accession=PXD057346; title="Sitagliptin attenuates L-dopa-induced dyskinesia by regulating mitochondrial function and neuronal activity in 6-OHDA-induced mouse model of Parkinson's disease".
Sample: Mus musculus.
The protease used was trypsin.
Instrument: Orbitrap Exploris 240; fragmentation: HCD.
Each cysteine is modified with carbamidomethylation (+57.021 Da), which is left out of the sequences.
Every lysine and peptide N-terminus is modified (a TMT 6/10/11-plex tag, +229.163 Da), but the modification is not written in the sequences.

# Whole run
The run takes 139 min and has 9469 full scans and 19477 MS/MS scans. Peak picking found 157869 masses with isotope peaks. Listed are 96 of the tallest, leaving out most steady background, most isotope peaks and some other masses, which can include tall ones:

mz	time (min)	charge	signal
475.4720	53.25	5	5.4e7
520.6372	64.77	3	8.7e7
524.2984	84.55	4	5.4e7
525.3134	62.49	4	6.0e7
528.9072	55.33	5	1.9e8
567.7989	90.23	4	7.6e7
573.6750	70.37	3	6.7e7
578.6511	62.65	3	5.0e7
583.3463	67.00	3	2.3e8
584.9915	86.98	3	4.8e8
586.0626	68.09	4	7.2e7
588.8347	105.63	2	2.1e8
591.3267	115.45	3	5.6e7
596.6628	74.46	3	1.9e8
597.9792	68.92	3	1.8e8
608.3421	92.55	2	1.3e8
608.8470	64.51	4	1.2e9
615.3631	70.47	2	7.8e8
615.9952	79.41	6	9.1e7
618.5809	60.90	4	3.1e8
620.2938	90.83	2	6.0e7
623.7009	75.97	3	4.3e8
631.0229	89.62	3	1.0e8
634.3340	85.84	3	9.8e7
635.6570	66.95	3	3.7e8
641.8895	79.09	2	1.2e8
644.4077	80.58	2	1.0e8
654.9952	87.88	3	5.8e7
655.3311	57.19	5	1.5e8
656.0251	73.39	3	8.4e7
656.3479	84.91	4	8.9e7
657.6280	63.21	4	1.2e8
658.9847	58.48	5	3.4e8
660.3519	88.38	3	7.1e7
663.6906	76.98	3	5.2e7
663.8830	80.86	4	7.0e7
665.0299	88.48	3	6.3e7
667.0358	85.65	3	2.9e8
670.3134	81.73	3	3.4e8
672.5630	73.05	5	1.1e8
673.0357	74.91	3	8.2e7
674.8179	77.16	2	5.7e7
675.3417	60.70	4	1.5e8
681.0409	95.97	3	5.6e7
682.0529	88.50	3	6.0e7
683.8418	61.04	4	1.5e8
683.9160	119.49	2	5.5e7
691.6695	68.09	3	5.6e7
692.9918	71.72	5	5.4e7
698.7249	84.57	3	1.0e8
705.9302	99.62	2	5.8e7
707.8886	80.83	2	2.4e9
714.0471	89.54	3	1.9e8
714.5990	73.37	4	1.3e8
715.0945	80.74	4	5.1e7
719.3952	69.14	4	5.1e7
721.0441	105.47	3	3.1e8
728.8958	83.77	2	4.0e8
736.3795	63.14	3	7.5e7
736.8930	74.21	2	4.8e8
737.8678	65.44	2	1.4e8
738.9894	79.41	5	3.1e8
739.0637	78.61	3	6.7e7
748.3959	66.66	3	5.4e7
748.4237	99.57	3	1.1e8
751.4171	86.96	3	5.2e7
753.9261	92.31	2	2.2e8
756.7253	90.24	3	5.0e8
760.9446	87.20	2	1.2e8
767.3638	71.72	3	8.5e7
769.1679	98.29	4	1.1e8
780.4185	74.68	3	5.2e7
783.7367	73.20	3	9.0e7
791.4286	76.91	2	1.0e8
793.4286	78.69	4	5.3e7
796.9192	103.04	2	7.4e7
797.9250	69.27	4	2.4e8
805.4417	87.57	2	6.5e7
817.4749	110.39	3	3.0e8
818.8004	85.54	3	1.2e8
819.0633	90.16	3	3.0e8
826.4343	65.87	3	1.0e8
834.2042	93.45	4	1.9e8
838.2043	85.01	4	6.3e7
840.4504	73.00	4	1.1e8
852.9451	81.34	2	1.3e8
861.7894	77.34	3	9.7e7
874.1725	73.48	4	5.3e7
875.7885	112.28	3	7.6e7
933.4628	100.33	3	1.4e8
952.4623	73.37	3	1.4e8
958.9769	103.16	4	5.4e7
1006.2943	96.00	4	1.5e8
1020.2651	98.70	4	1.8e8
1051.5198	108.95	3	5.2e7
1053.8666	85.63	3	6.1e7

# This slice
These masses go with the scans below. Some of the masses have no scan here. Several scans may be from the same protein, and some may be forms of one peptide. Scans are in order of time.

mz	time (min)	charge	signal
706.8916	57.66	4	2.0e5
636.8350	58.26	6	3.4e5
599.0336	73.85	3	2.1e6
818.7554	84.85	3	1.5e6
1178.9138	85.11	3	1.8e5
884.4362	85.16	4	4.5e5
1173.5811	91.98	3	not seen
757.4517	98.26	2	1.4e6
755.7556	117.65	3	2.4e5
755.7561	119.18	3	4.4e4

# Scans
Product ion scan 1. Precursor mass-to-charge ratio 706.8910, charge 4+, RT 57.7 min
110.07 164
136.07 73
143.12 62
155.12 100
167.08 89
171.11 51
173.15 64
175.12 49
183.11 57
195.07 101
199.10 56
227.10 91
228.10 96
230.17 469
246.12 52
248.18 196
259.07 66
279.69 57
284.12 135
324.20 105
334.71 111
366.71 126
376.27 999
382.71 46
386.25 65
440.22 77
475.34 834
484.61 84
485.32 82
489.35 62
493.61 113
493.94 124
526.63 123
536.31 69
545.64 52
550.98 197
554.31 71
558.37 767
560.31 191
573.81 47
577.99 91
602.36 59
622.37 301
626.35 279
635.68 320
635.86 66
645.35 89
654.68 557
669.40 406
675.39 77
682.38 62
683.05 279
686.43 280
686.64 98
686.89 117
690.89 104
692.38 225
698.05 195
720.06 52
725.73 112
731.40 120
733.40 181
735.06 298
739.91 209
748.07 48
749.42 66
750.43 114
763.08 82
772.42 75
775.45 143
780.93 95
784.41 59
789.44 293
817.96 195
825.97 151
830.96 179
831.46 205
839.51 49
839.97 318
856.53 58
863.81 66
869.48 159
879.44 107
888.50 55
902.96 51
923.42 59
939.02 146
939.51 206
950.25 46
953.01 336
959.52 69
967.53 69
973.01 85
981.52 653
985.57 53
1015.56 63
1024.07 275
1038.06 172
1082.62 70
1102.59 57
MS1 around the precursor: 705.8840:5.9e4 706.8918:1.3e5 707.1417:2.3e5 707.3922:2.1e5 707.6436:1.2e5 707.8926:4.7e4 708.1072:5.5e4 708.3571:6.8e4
Peaks accounted for:
376.27 → y1 +K
475.34 → y2 +V
622.37 → y3 +M[Oxidation]
750.43 → y4 +Q
573.81 → y8 2+
382.71 → b4 2+
879.44 → b5 +D
440.22 → b5 2+
675.39 → b7 2+ +LK
739.91 → b8 2+ +E
493.61 → b8 3+
789.44 → b9 2+ +V
526.63 → b9 3+
839.97 → b10 2+ +T
560.31 → b10 3+
888.50 → b11 2+ +P
953.01 → b12 2+ +E
635.68 → b12 3+
981.52 → b13 2+ +G
654.68 → b13 3+
1038.06 → b14 2+ +L
692.38 → b14 3+
735.06 → b15 3+ +Q
558.37 → y3-CH4SO
686.43 → y4-CH4SO
733.40 → y4-NH3
856.53 → y6-CH4SO
985.57 → y7-CH4SO
1082.62 → y8-CH4SO
731.40 → b8-NH3 2+
780.93 → b9-NH3 2+
830.96 → b10-H2O 2+
831.46 → b10-NH3 2+
973.01 → b13-NH3 2+
690.89 → precursor-CH4SO 4+
143.12 → int. GL-CO
171.11 → int. GL
199.10 → int. TP
227.10 → int. PE
284.12 → int. PEG
136.07 → imm. Y
230.17 → intact tag
493.94 → b8 3+ isotope
Sequences that fit:
1. QSYRDLKEVTPEGLQM[Oxidation]VK [very high, 99%]

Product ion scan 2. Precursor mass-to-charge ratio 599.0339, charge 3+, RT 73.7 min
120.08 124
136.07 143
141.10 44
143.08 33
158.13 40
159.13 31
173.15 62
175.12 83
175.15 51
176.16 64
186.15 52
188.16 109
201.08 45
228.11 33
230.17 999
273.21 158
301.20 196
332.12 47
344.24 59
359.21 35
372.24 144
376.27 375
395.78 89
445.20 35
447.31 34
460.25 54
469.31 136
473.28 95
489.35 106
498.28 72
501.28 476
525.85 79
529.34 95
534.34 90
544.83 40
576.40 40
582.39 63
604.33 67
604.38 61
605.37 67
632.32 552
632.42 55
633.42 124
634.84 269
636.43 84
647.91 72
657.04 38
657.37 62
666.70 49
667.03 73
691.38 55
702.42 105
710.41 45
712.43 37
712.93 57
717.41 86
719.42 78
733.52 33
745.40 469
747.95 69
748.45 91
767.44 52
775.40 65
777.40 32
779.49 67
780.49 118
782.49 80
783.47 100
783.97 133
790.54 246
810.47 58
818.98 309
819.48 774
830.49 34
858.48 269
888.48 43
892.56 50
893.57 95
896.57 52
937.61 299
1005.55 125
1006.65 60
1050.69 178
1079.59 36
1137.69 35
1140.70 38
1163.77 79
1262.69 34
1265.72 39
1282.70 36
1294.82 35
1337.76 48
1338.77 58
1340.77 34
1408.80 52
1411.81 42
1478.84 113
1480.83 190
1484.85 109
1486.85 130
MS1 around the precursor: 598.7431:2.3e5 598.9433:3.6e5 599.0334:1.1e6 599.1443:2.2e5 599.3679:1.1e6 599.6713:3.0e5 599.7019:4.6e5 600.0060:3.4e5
Peaks accounted for:
376.27 → y1 +K
733.52 → y2 +K
790.54 → y3 +G
395.78 → y3 2+
937.61 → y4 +F
469.31 → y4 2+
1050.69 → y5 +L
525.85 → y5 2+
1163.77 → y6 +L
582.39 → y6 2+
1294.82 → y7 +M
647.91 → y7 2+
712.43 → y8 2+ +E
747.95 → y9 2+ +A
301.20 → b1 +A
372.24 → b2 +A
501.28 → b3 +E
632.32 → b4 +M
745.40 → b5 +L
858.48 → b6 +L
1005.55 → b7 +F
710.41 → b9 2+ +GK
273.21 → a1
344.24 → a2
473.28 → a3
604.33 → a4
717.41 → a5
830.49 → a6
332.12 → int. AEM
445.20 → int. AEML
120.08 → imm. F
230.17 → intact tag
712.93 → y8 2+ isotope
748.45 → y9 2+ isotope
Sequences that fit:
1. AAEMLLFGKK [very high, 99%]

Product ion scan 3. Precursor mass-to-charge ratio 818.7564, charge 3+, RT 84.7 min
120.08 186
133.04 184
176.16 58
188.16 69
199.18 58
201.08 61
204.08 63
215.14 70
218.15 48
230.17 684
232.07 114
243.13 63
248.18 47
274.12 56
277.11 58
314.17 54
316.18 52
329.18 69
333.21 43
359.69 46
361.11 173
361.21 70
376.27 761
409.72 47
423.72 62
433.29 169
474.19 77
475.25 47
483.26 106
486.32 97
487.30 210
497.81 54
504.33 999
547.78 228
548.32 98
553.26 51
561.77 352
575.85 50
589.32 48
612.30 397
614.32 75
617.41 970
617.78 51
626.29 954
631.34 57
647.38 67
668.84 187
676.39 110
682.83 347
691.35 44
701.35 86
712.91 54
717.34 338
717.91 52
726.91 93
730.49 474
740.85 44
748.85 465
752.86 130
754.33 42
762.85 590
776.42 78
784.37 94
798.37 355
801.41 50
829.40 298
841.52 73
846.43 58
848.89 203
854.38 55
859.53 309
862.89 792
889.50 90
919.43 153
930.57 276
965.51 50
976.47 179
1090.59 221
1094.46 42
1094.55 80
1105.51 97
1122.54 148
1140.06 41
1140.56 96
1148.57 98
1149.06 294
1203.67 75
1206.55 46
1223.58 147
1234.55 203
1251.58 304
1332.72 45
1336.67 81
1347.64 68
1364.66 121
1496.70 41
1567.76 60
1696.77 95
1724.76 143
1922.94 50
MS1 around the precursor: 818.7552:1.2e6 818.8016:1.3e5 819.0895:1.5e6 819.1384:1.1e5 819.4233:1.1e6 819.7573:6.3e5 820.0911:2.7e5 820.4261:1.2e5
Peaks accounted for:
376.27 → y1 +K
504.33 → y2 +Q
617.41 → y3 +L
730.49 → y4 +L
859.53 → y5 +E
930.57 → y6 +A
1090.59 → y7 +C
1203.67 → y8 +L
1332.72 → y9 +E
361.21 → b1 +M
475.25 → b2 +N
631.34 → b3 +R
316.18 → b3 2+
359.69 → b4 2+ +S
846.43 → b5 +Q
423.72 → b5 2+
1122.54 → b7 +FE
561.77 → b7 2+
1251.58 → b8 +E
626.29 → b8 2+
1364.66 → b9 +L
682.83 → b9 2+
762.85 → b10 2+ +C
798.37 → b11 2+ +A
1724.76 → b12 +E
862.89 → b12 2+
919.43 → b13 2+ +L
486.32 → y2-H2O
487.30 → y2-NH3
841.52 → y5-H2O
614.32 → b3-NH3
701.35 → b4-NH3
829.40 → b5-NH3
976.47 → b6-NH3
1105.51 → b7-NH3
553.26 → b7-NH3 2+
1234.55 → b8-NH3
617.78 → b8-NH3 2+
1347.64 → b9-NH3
754.33 → b10-NH3 2+
333.21 → a1
1094.55 → a7
1223.58 → a8
1336.67 → a9
1696.77 → a12
201.08 → int. AE
204.08 → int. CA-CO
215.14 → int. EL-CO
232.07 → int. CA
243.13 → int. EL
274.12 → int. LC
277.11 → int. FE
314.17 → int. AEL
361.11 → int. CAE
474.19 → int. ELCA
120.08 → imm. F
133.04 → imm. C(cam)
230.17 → intact tag
Sequences that fit:
1. MNRSQFEELCAELLQK [very high, 99%]

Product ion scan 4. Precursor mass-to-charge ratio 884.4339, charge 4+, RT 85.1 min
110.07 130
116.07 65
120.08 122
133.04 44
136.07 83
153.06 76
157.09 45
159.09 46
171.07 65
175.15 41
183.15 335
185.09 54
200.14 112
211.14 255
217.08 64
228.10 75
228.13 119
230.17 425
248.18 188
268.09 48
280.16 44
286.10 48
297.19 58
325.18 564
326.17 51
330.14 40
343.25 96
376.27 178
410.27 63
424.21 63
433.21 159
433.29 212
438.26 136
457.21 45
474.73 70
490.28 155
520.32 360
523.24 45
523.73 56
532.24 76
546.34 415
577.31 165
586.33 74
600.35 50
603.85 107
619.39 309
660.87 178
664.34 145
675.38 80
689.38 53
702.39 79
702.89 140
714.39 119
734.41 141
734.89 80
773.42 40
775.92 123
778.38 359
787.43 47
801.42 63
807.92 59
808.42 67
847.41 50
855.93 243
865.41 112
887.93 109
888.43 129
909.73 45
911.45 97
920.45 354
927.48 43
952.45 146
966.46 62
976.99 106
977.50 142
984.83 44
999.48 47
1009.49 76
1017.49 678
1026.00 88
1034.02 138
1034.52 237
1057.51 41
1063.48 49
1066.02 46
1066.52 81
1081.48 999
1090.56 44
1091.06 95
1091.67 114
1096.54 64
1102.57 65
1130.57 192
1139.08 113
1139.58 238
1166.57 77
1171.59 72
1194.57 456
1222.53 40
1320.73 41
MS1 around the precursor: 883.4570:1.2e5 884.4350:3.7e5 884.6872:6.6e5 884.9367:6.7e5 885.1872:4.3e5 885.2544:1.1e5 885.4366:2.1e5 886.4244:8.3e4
Peaks accounted for:
376.27 → y1 +K
433.29 → y2 +G
520.32 → y3 +S
619.39 → y4 +V
734.41 → y5 +D
1091.67 → y6 +K
546.34 → y6 2+
603.85 → y7 2+ +D
1320.73 → y8 +N
660.87 → y8 2+
807.92 → y10 2+ +FM[Oxidation]
887.93 → y11 2+ +C
952.45 → y12 2+ +E
1066.02 → y14 2+ +NI
343.25 → b1 +L
490.28 → b2 +M[Oxidation]
577.31 → b3 +S
664.34 → b4 +S
778.38 → b5 +N
865.41 → b6 +S
966.46 → b7 +T
1081.48 → b8 +D
1194.57 → b9 +L
775.92 → y10-CH4SO 2+
855.93 → y11-CH4SO 2+
920.45 → y12-CH4SO 2+
1034.02 → y14-CH4SO 2+
1057.51 → y14-NH3 2+
600.35 → b4-CH4SO
714.39 → b5-CH4SO
801.42 → b6-CH4SO
847.41 → b6-H2O
1017.49 → b8-CH4SO
1063.48 → b8-H2O
1130.57 → b9-CH4SO
1166.57 → a9
325.18 → int. PLN
326.17 → int. DLP
438.26 → int. LPLN
120.08 → imm. F
133.04 → imm. C(cam)
230.17 → intact tag
808.42 → y10 2+ isotope
888.43 → y11 2+ isotope
1034.52 → y14-CH4SO 2+ isotope
1066.52 → y14 2+ isotope
Sequences that fit:
1. LM[Oxidation]SSNSTDLPLNIECFM[Oxidation]NDKDVSGK [very high, 99%]

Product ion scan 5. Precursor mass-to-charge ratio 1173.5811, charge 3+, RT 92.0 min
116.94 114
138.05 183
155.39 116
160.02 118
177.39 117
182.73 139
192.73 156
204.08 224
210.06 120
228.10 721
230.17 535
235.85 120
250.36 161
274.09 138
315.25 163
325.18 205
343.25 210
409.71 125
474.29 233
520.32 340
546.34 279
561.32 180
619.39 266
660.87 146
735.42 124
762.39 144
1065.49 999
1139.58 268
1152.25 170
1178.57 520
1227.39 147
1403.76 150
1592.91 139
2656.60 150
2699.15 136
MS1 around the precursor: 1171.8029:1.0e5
Relative to scan 4, this peptide measures about 15.99 Da lighter. Shared peaks include scan 4's b1, y3, y4, y6 2+ and y8 2+. Moved by the same mass: that scan's b2 to 474.29, b3 to 561.32, b5 to 762.39, b8 to 1065.49, b9 to 1178.57.
Peaks accounted for:
520.32 → y3 +SGK
619.39 → y4 +V
546.34 → y6 2+ +KD
660.87 → y8 2+ +ND
343.25 → b1 +L
474.29 → b2 +M
561.32 → b3 +S
762.39 → b5 +SN
1065.49 → b8 +STD
1178.57 → b9 +L
1403.76 → y9-CH4SO
315.25 → a1
1152.25 → precursor-CH4SO 3+
325.18 → int. PLN
230.17 → intact tag
Sequences that fit:
1. LMSSNSTDLPLNIECFM[Oxidation]NDKDVSGK [high, 90%]

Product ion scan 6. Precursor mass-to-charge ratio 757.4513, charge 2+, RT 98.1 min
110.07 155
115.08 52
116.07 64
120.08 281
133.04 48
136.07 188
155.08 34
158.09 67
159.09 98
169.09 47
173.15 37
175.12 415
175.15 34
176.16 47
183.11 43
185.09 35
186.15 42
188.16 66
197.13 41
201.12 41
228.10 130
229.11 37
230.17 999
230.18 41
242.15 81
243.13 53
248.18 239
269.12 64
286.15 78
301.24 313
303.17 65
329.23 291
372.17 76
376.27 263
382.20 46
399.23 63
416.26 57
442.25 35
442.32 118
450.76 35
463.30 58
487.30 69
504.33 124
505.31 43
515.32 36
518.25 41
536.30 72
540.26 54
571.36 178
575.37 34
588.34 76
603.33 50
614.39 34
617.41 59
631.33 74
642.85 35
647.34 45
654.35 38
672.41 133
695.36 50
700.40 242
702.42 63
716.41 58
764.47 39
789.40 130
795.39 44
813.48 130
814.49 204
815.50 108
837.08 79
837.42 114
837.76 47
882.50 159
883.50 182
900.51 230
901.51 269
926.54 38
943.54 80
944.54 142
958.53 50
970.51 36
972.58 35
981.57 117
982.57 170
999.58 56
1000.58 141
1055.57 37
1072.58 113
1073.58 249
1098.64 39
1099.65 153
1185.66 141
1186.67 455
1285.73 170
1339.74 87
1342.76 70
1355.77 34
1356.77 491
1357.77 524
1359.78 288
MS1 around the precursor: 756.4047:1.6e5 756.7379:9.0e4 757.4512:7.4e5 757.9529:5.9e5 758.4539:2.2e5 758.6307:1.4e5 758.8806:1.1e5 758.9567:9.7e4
Peaks accounted for:
175.12 → y1 +R
303.17 → y2 +Q
416.26 → y3 +L
515.32 → y4 +V
614.39 → y5 +V
943.54 → y8 +ELS
1072.58 → y9 +E
1185.66 → y10 +I
329.23 → b1 +V
442.32 → b2 +I
571.36 → b3 +E
700.40 → b4 +E
813.48 → b5 +L
900.51 → b6 +S
999.58 → b7 +V
1098.64 → b8 +V
158.09 → y1-NH3
286.15 → y2-NH3
399.23 → y3-NH3
882.50 → b6-H2O
981.57 → b7-H2O
301.24 → a1
372.17 → int. IEE
230.17 → intact tag
Sequences that fit:
1. VIEELSVVLQR [very high, 99%]

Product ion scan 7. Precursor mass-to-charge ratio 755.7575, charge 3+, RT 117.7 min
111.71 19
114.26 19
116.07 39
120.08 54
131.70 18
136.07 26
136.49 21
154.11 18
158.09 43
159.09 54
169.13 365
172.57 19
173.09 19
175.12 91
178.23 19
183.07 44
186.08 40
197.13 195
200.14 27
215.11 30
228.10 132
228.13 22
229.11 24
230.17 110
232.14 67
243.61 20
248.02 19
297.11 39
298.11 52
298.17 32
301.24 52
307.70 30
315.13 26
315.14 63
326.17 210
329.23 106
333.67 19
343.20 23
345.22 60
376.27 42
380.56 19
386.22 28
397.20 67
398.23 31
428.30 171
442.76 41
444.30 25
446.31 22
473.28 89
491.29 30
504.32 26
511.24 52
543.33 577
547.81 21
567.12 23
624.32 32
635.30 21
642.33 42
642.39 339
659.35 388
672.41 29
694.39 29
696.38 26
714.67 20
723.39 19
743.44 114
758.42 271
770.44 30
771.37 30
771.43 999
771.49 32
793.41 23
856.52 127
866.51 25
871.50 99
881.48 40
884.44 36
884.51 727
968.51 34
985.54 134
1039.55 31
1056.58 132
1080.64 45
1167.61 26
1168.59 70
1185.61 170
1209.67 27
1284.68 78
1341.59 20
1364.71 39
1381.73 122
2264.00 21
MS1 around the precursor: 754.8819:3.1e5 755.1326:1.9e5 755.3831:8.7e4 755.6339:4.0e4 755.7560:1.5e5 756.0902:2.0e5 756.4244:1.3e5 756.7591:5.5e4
Peaks accounted for:
175.12 → y1 +R
232.14 → y2 +G
345.22 → y3 +L
473.28 → y4 +Q
659.35 → y5 +W
758.42 → y6 +V
871.50 → y7 +L
985.54 → y8 +N
1056.58 → y9 +A
1185.61 → y10 +E
1284.68 → y11 +V
1381.73 → y12 +P
329.23 → b1 +V
428.30 → b2 +V
543.33 → b3 +N[Deamidated]
642.39 → b4 +V
771.43 → b5 +E
884.51 → b6 +L
1080.64 → b8 +PV
1209.67 → b9 +E
158.09 → y1-NH3
215.11 → y2-NH3
642.33 → y5-NH3
968.51 → y8-NH3
1039.55 → y9-NH3
1167.61 → y10-H2O
1168.59 → y10-NH3
1364.71 → y12-NH3
866.51 → b6-H2O
301.24 → a1
743.44 → a5
856.52 → a6
169.13 → int. PV-CO
186.08 → int. AN
197.13 → int. PV
200.14 → int. NL-CO
228.13 → int. NL
229.11 → int. VE
297.11 → int. EAN-H2O
315.13 → int. EAN
315.14 → int. WQ
326.17 → int. PVE
397.20 → int. PVEA
398.23 → int. ANLV
511.24 → int. PVEAN
624.32 → int. PVEANL
159.09 → imm. W
230.17 → intact tag
Sequences that fit:
1. VVN[Deamidated]VELPVEANLVWQLGR [very high, 99%]

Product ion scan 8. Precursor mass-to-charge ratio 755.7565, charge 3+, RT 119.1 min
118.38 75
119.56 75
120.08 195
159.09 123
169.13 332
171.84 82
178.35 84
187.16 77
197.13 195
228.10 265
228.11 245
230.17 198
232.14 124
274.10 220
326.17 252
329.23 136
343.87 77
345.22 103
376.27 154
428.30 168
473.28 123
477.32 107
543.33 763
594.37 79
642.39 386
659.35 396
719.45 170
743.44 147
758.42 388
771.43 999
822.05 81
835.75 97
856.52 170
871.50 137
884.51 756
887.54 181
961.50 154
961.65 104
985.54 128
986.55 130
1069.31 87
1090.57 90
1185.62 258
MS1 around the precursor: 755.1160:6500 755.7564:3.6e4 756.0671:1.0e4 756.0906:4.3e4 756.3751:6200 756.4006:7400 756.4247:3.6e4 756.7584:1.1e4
Same precursor as scan 7. Recurring here: that scan's y2, y3, y4, y5, y6, y7, y8 and y10.
Peaks accounted for:
232.14 → y2 +GR
345.22 → y3 +L
473.28 → y4 +Q
659.35 → y5 +W
758.42 → y6 +V
871.50 → y7 +L
985.54 → y8 +N
1185.62 → y10 +EA
329.23 → b1 +V
428.30 → b2 +V
543.33 → b3 +N[Deamidated]
642.39 → b4 +V
771.43 → b5 +E
884.51 → b6 +L
743.44 → a5
856.52 → a6
169.13 → int. PV-CO
197.13 → int. PV
326.17 → int. PVE
159.09 → imm. W
230.17 → intact tag
986.55 → y8 isotope
Sequences that fit:
1. VVN[Deamidated]VELPVEANLVWQLGR [very high, 99%]

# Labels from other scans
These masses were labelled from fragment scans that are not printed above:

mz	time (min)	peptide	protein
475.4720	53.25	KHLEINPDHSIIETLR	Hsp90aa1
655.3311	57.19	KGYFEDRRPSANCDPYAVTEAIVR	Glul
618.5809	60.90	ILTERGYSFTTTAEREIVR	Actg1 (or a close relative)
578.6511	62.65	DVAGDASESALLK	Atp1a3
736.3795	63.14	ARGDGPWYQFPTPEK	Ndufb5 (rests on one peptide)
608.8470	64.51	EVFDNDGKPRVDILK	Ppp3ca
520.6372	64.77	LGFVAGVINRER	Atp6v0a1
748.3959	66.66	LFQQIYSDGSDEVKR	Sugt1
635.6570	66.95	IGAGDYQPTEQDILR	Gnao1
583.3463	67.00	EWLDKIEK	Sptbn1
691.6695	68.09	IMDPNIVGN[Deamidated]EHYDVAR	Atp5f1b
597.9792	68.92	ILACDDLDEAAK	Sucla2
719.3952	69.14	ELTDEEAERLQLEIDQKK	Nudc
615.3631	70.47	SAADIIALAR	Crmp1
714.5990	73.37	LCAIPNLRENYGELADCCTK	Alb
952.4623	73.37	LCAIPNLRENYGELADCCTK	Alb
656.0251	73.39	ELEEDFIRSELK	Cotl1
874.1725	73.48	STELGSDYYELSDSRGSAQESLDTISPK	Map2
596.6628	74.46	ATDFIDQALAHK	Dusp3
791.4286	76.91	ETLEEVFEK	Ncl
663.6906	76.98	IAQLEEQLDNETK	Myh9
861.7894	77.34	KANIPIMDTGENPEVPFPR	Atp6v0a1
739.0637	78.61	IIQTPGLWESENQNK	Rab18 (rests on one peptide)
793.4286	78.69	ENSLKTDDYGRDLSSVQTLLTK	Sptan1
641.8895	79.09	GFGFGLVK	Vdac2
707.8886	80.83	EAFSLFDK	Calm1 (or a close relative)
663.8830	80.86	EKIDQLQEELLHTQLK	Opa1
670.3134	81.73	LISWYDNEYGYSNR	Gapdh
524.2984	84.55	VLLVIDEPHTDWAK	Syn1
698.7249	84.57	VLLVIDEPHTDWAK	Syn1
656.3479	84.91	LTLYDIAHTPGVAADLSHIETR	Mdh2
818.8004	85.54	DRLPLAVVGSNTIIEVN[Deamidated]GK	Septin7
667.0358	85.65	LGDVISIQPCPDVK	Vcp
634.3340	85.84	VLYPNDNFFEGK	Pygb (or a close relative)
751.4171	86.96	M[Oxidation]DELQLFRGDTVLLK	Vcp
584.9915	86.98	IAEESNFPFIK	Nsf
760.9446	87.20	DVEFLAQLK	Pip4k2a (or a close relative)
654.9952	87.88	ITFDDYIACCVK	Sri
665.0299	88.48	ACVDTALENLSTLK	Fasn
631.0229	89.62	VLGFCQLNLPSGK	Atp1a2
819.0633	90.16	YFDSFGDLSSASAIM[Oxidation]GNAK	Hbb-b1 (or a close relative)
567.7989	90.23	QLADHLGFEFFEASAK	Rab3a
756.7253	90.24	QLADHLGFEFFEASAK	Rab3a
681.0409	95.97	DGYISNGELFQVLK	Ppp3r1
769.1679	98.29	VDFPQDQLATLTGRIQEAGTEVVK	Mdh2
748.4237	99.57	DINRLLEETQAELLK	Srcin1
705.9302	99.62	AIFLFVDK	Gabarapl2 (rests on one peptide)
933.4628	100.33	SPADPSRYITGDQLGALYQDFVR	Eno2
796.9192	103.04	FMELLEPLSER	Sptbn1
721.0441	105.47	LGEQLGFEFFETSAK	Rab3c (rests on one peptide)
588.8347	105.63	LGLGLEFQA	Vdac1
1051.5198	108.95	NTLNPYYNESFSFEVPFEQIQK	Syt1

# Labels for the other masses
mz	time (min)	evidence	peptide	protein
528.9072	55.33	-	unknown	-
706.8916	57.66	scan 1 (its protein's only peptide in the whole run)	QSYRDLKEVTPEGLQM[Oxidation]VK	Paics (rests on one peptide)
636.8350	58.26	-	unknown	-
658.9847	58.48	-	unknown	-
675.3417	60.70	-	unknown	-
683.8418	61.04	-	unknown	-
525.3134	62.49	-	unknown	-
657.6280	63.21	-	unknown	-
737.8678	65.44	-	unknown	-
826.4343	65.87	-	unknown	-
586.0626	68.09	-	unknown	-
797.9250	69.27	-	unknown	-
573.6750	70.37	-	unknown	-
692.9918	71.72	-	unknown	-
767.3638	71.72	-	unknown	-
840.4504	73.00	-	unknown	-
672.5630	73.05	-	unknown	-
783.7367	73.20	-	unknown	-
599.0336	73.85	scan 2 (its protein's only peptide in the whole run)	AAEMLLFGKK	Eci2 (or a close relative) (rests on one peptide)
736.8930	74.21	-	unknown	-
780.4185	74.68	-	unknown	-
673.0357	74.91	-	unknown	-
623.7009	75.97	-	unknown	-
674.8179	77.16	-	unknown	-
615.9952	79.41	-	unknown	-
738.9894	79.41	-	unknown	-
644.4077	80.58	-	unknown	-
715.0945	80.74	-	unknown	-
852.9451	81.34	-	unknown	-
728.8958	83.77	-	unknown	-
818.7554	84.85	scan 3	MNRSQFEELCAELLQK	Hsph1
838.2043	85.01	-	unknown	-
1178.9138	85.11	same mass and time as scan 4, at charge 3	LM[Oxidation]SSNSTDLPLNIECFM[Oxidation]NDKDVSGK	Hsph1
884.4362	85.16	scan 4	LM[Oxidation]SSNSTDLPLNIECFM[Oxidation]NDKDVSGK	Hsph1
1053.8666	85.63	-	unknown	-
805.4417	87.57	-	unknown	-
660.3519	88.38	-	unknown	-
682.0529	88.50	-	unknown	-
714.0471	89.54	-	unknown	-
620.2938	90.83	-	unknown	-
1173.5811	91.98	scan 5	LMSSNSTDLPLNIECFM[Oxidation]NDKDVSGK	Hsph1
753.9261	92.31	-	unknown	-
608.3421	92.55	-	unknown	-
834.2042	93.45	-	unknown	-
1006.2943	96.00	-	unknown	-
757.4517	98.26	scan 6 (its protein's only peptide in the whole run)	VIEELSVVLQR	Arap2 (rests on one peptide)
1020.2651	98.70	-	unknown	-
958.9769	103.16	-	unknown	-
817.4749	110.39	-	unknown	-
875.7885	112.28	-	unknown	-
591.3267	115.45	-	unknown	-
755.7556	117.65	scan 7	VVN[Deamidated]VELPVEANLVWQLGR	Hsph1
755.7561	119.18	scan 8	VVN[Deamidated]VELPVEANLVWQLGR	Hsph1
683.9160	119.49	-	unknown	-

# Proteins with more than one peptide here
- Scans 3, 4, 5, 7 and 8: 3 peptides of Heat shock protein 105 kDa (Hsph1, Q61699). These scans cover residues 276-316 and 592-609 of its 858 residues.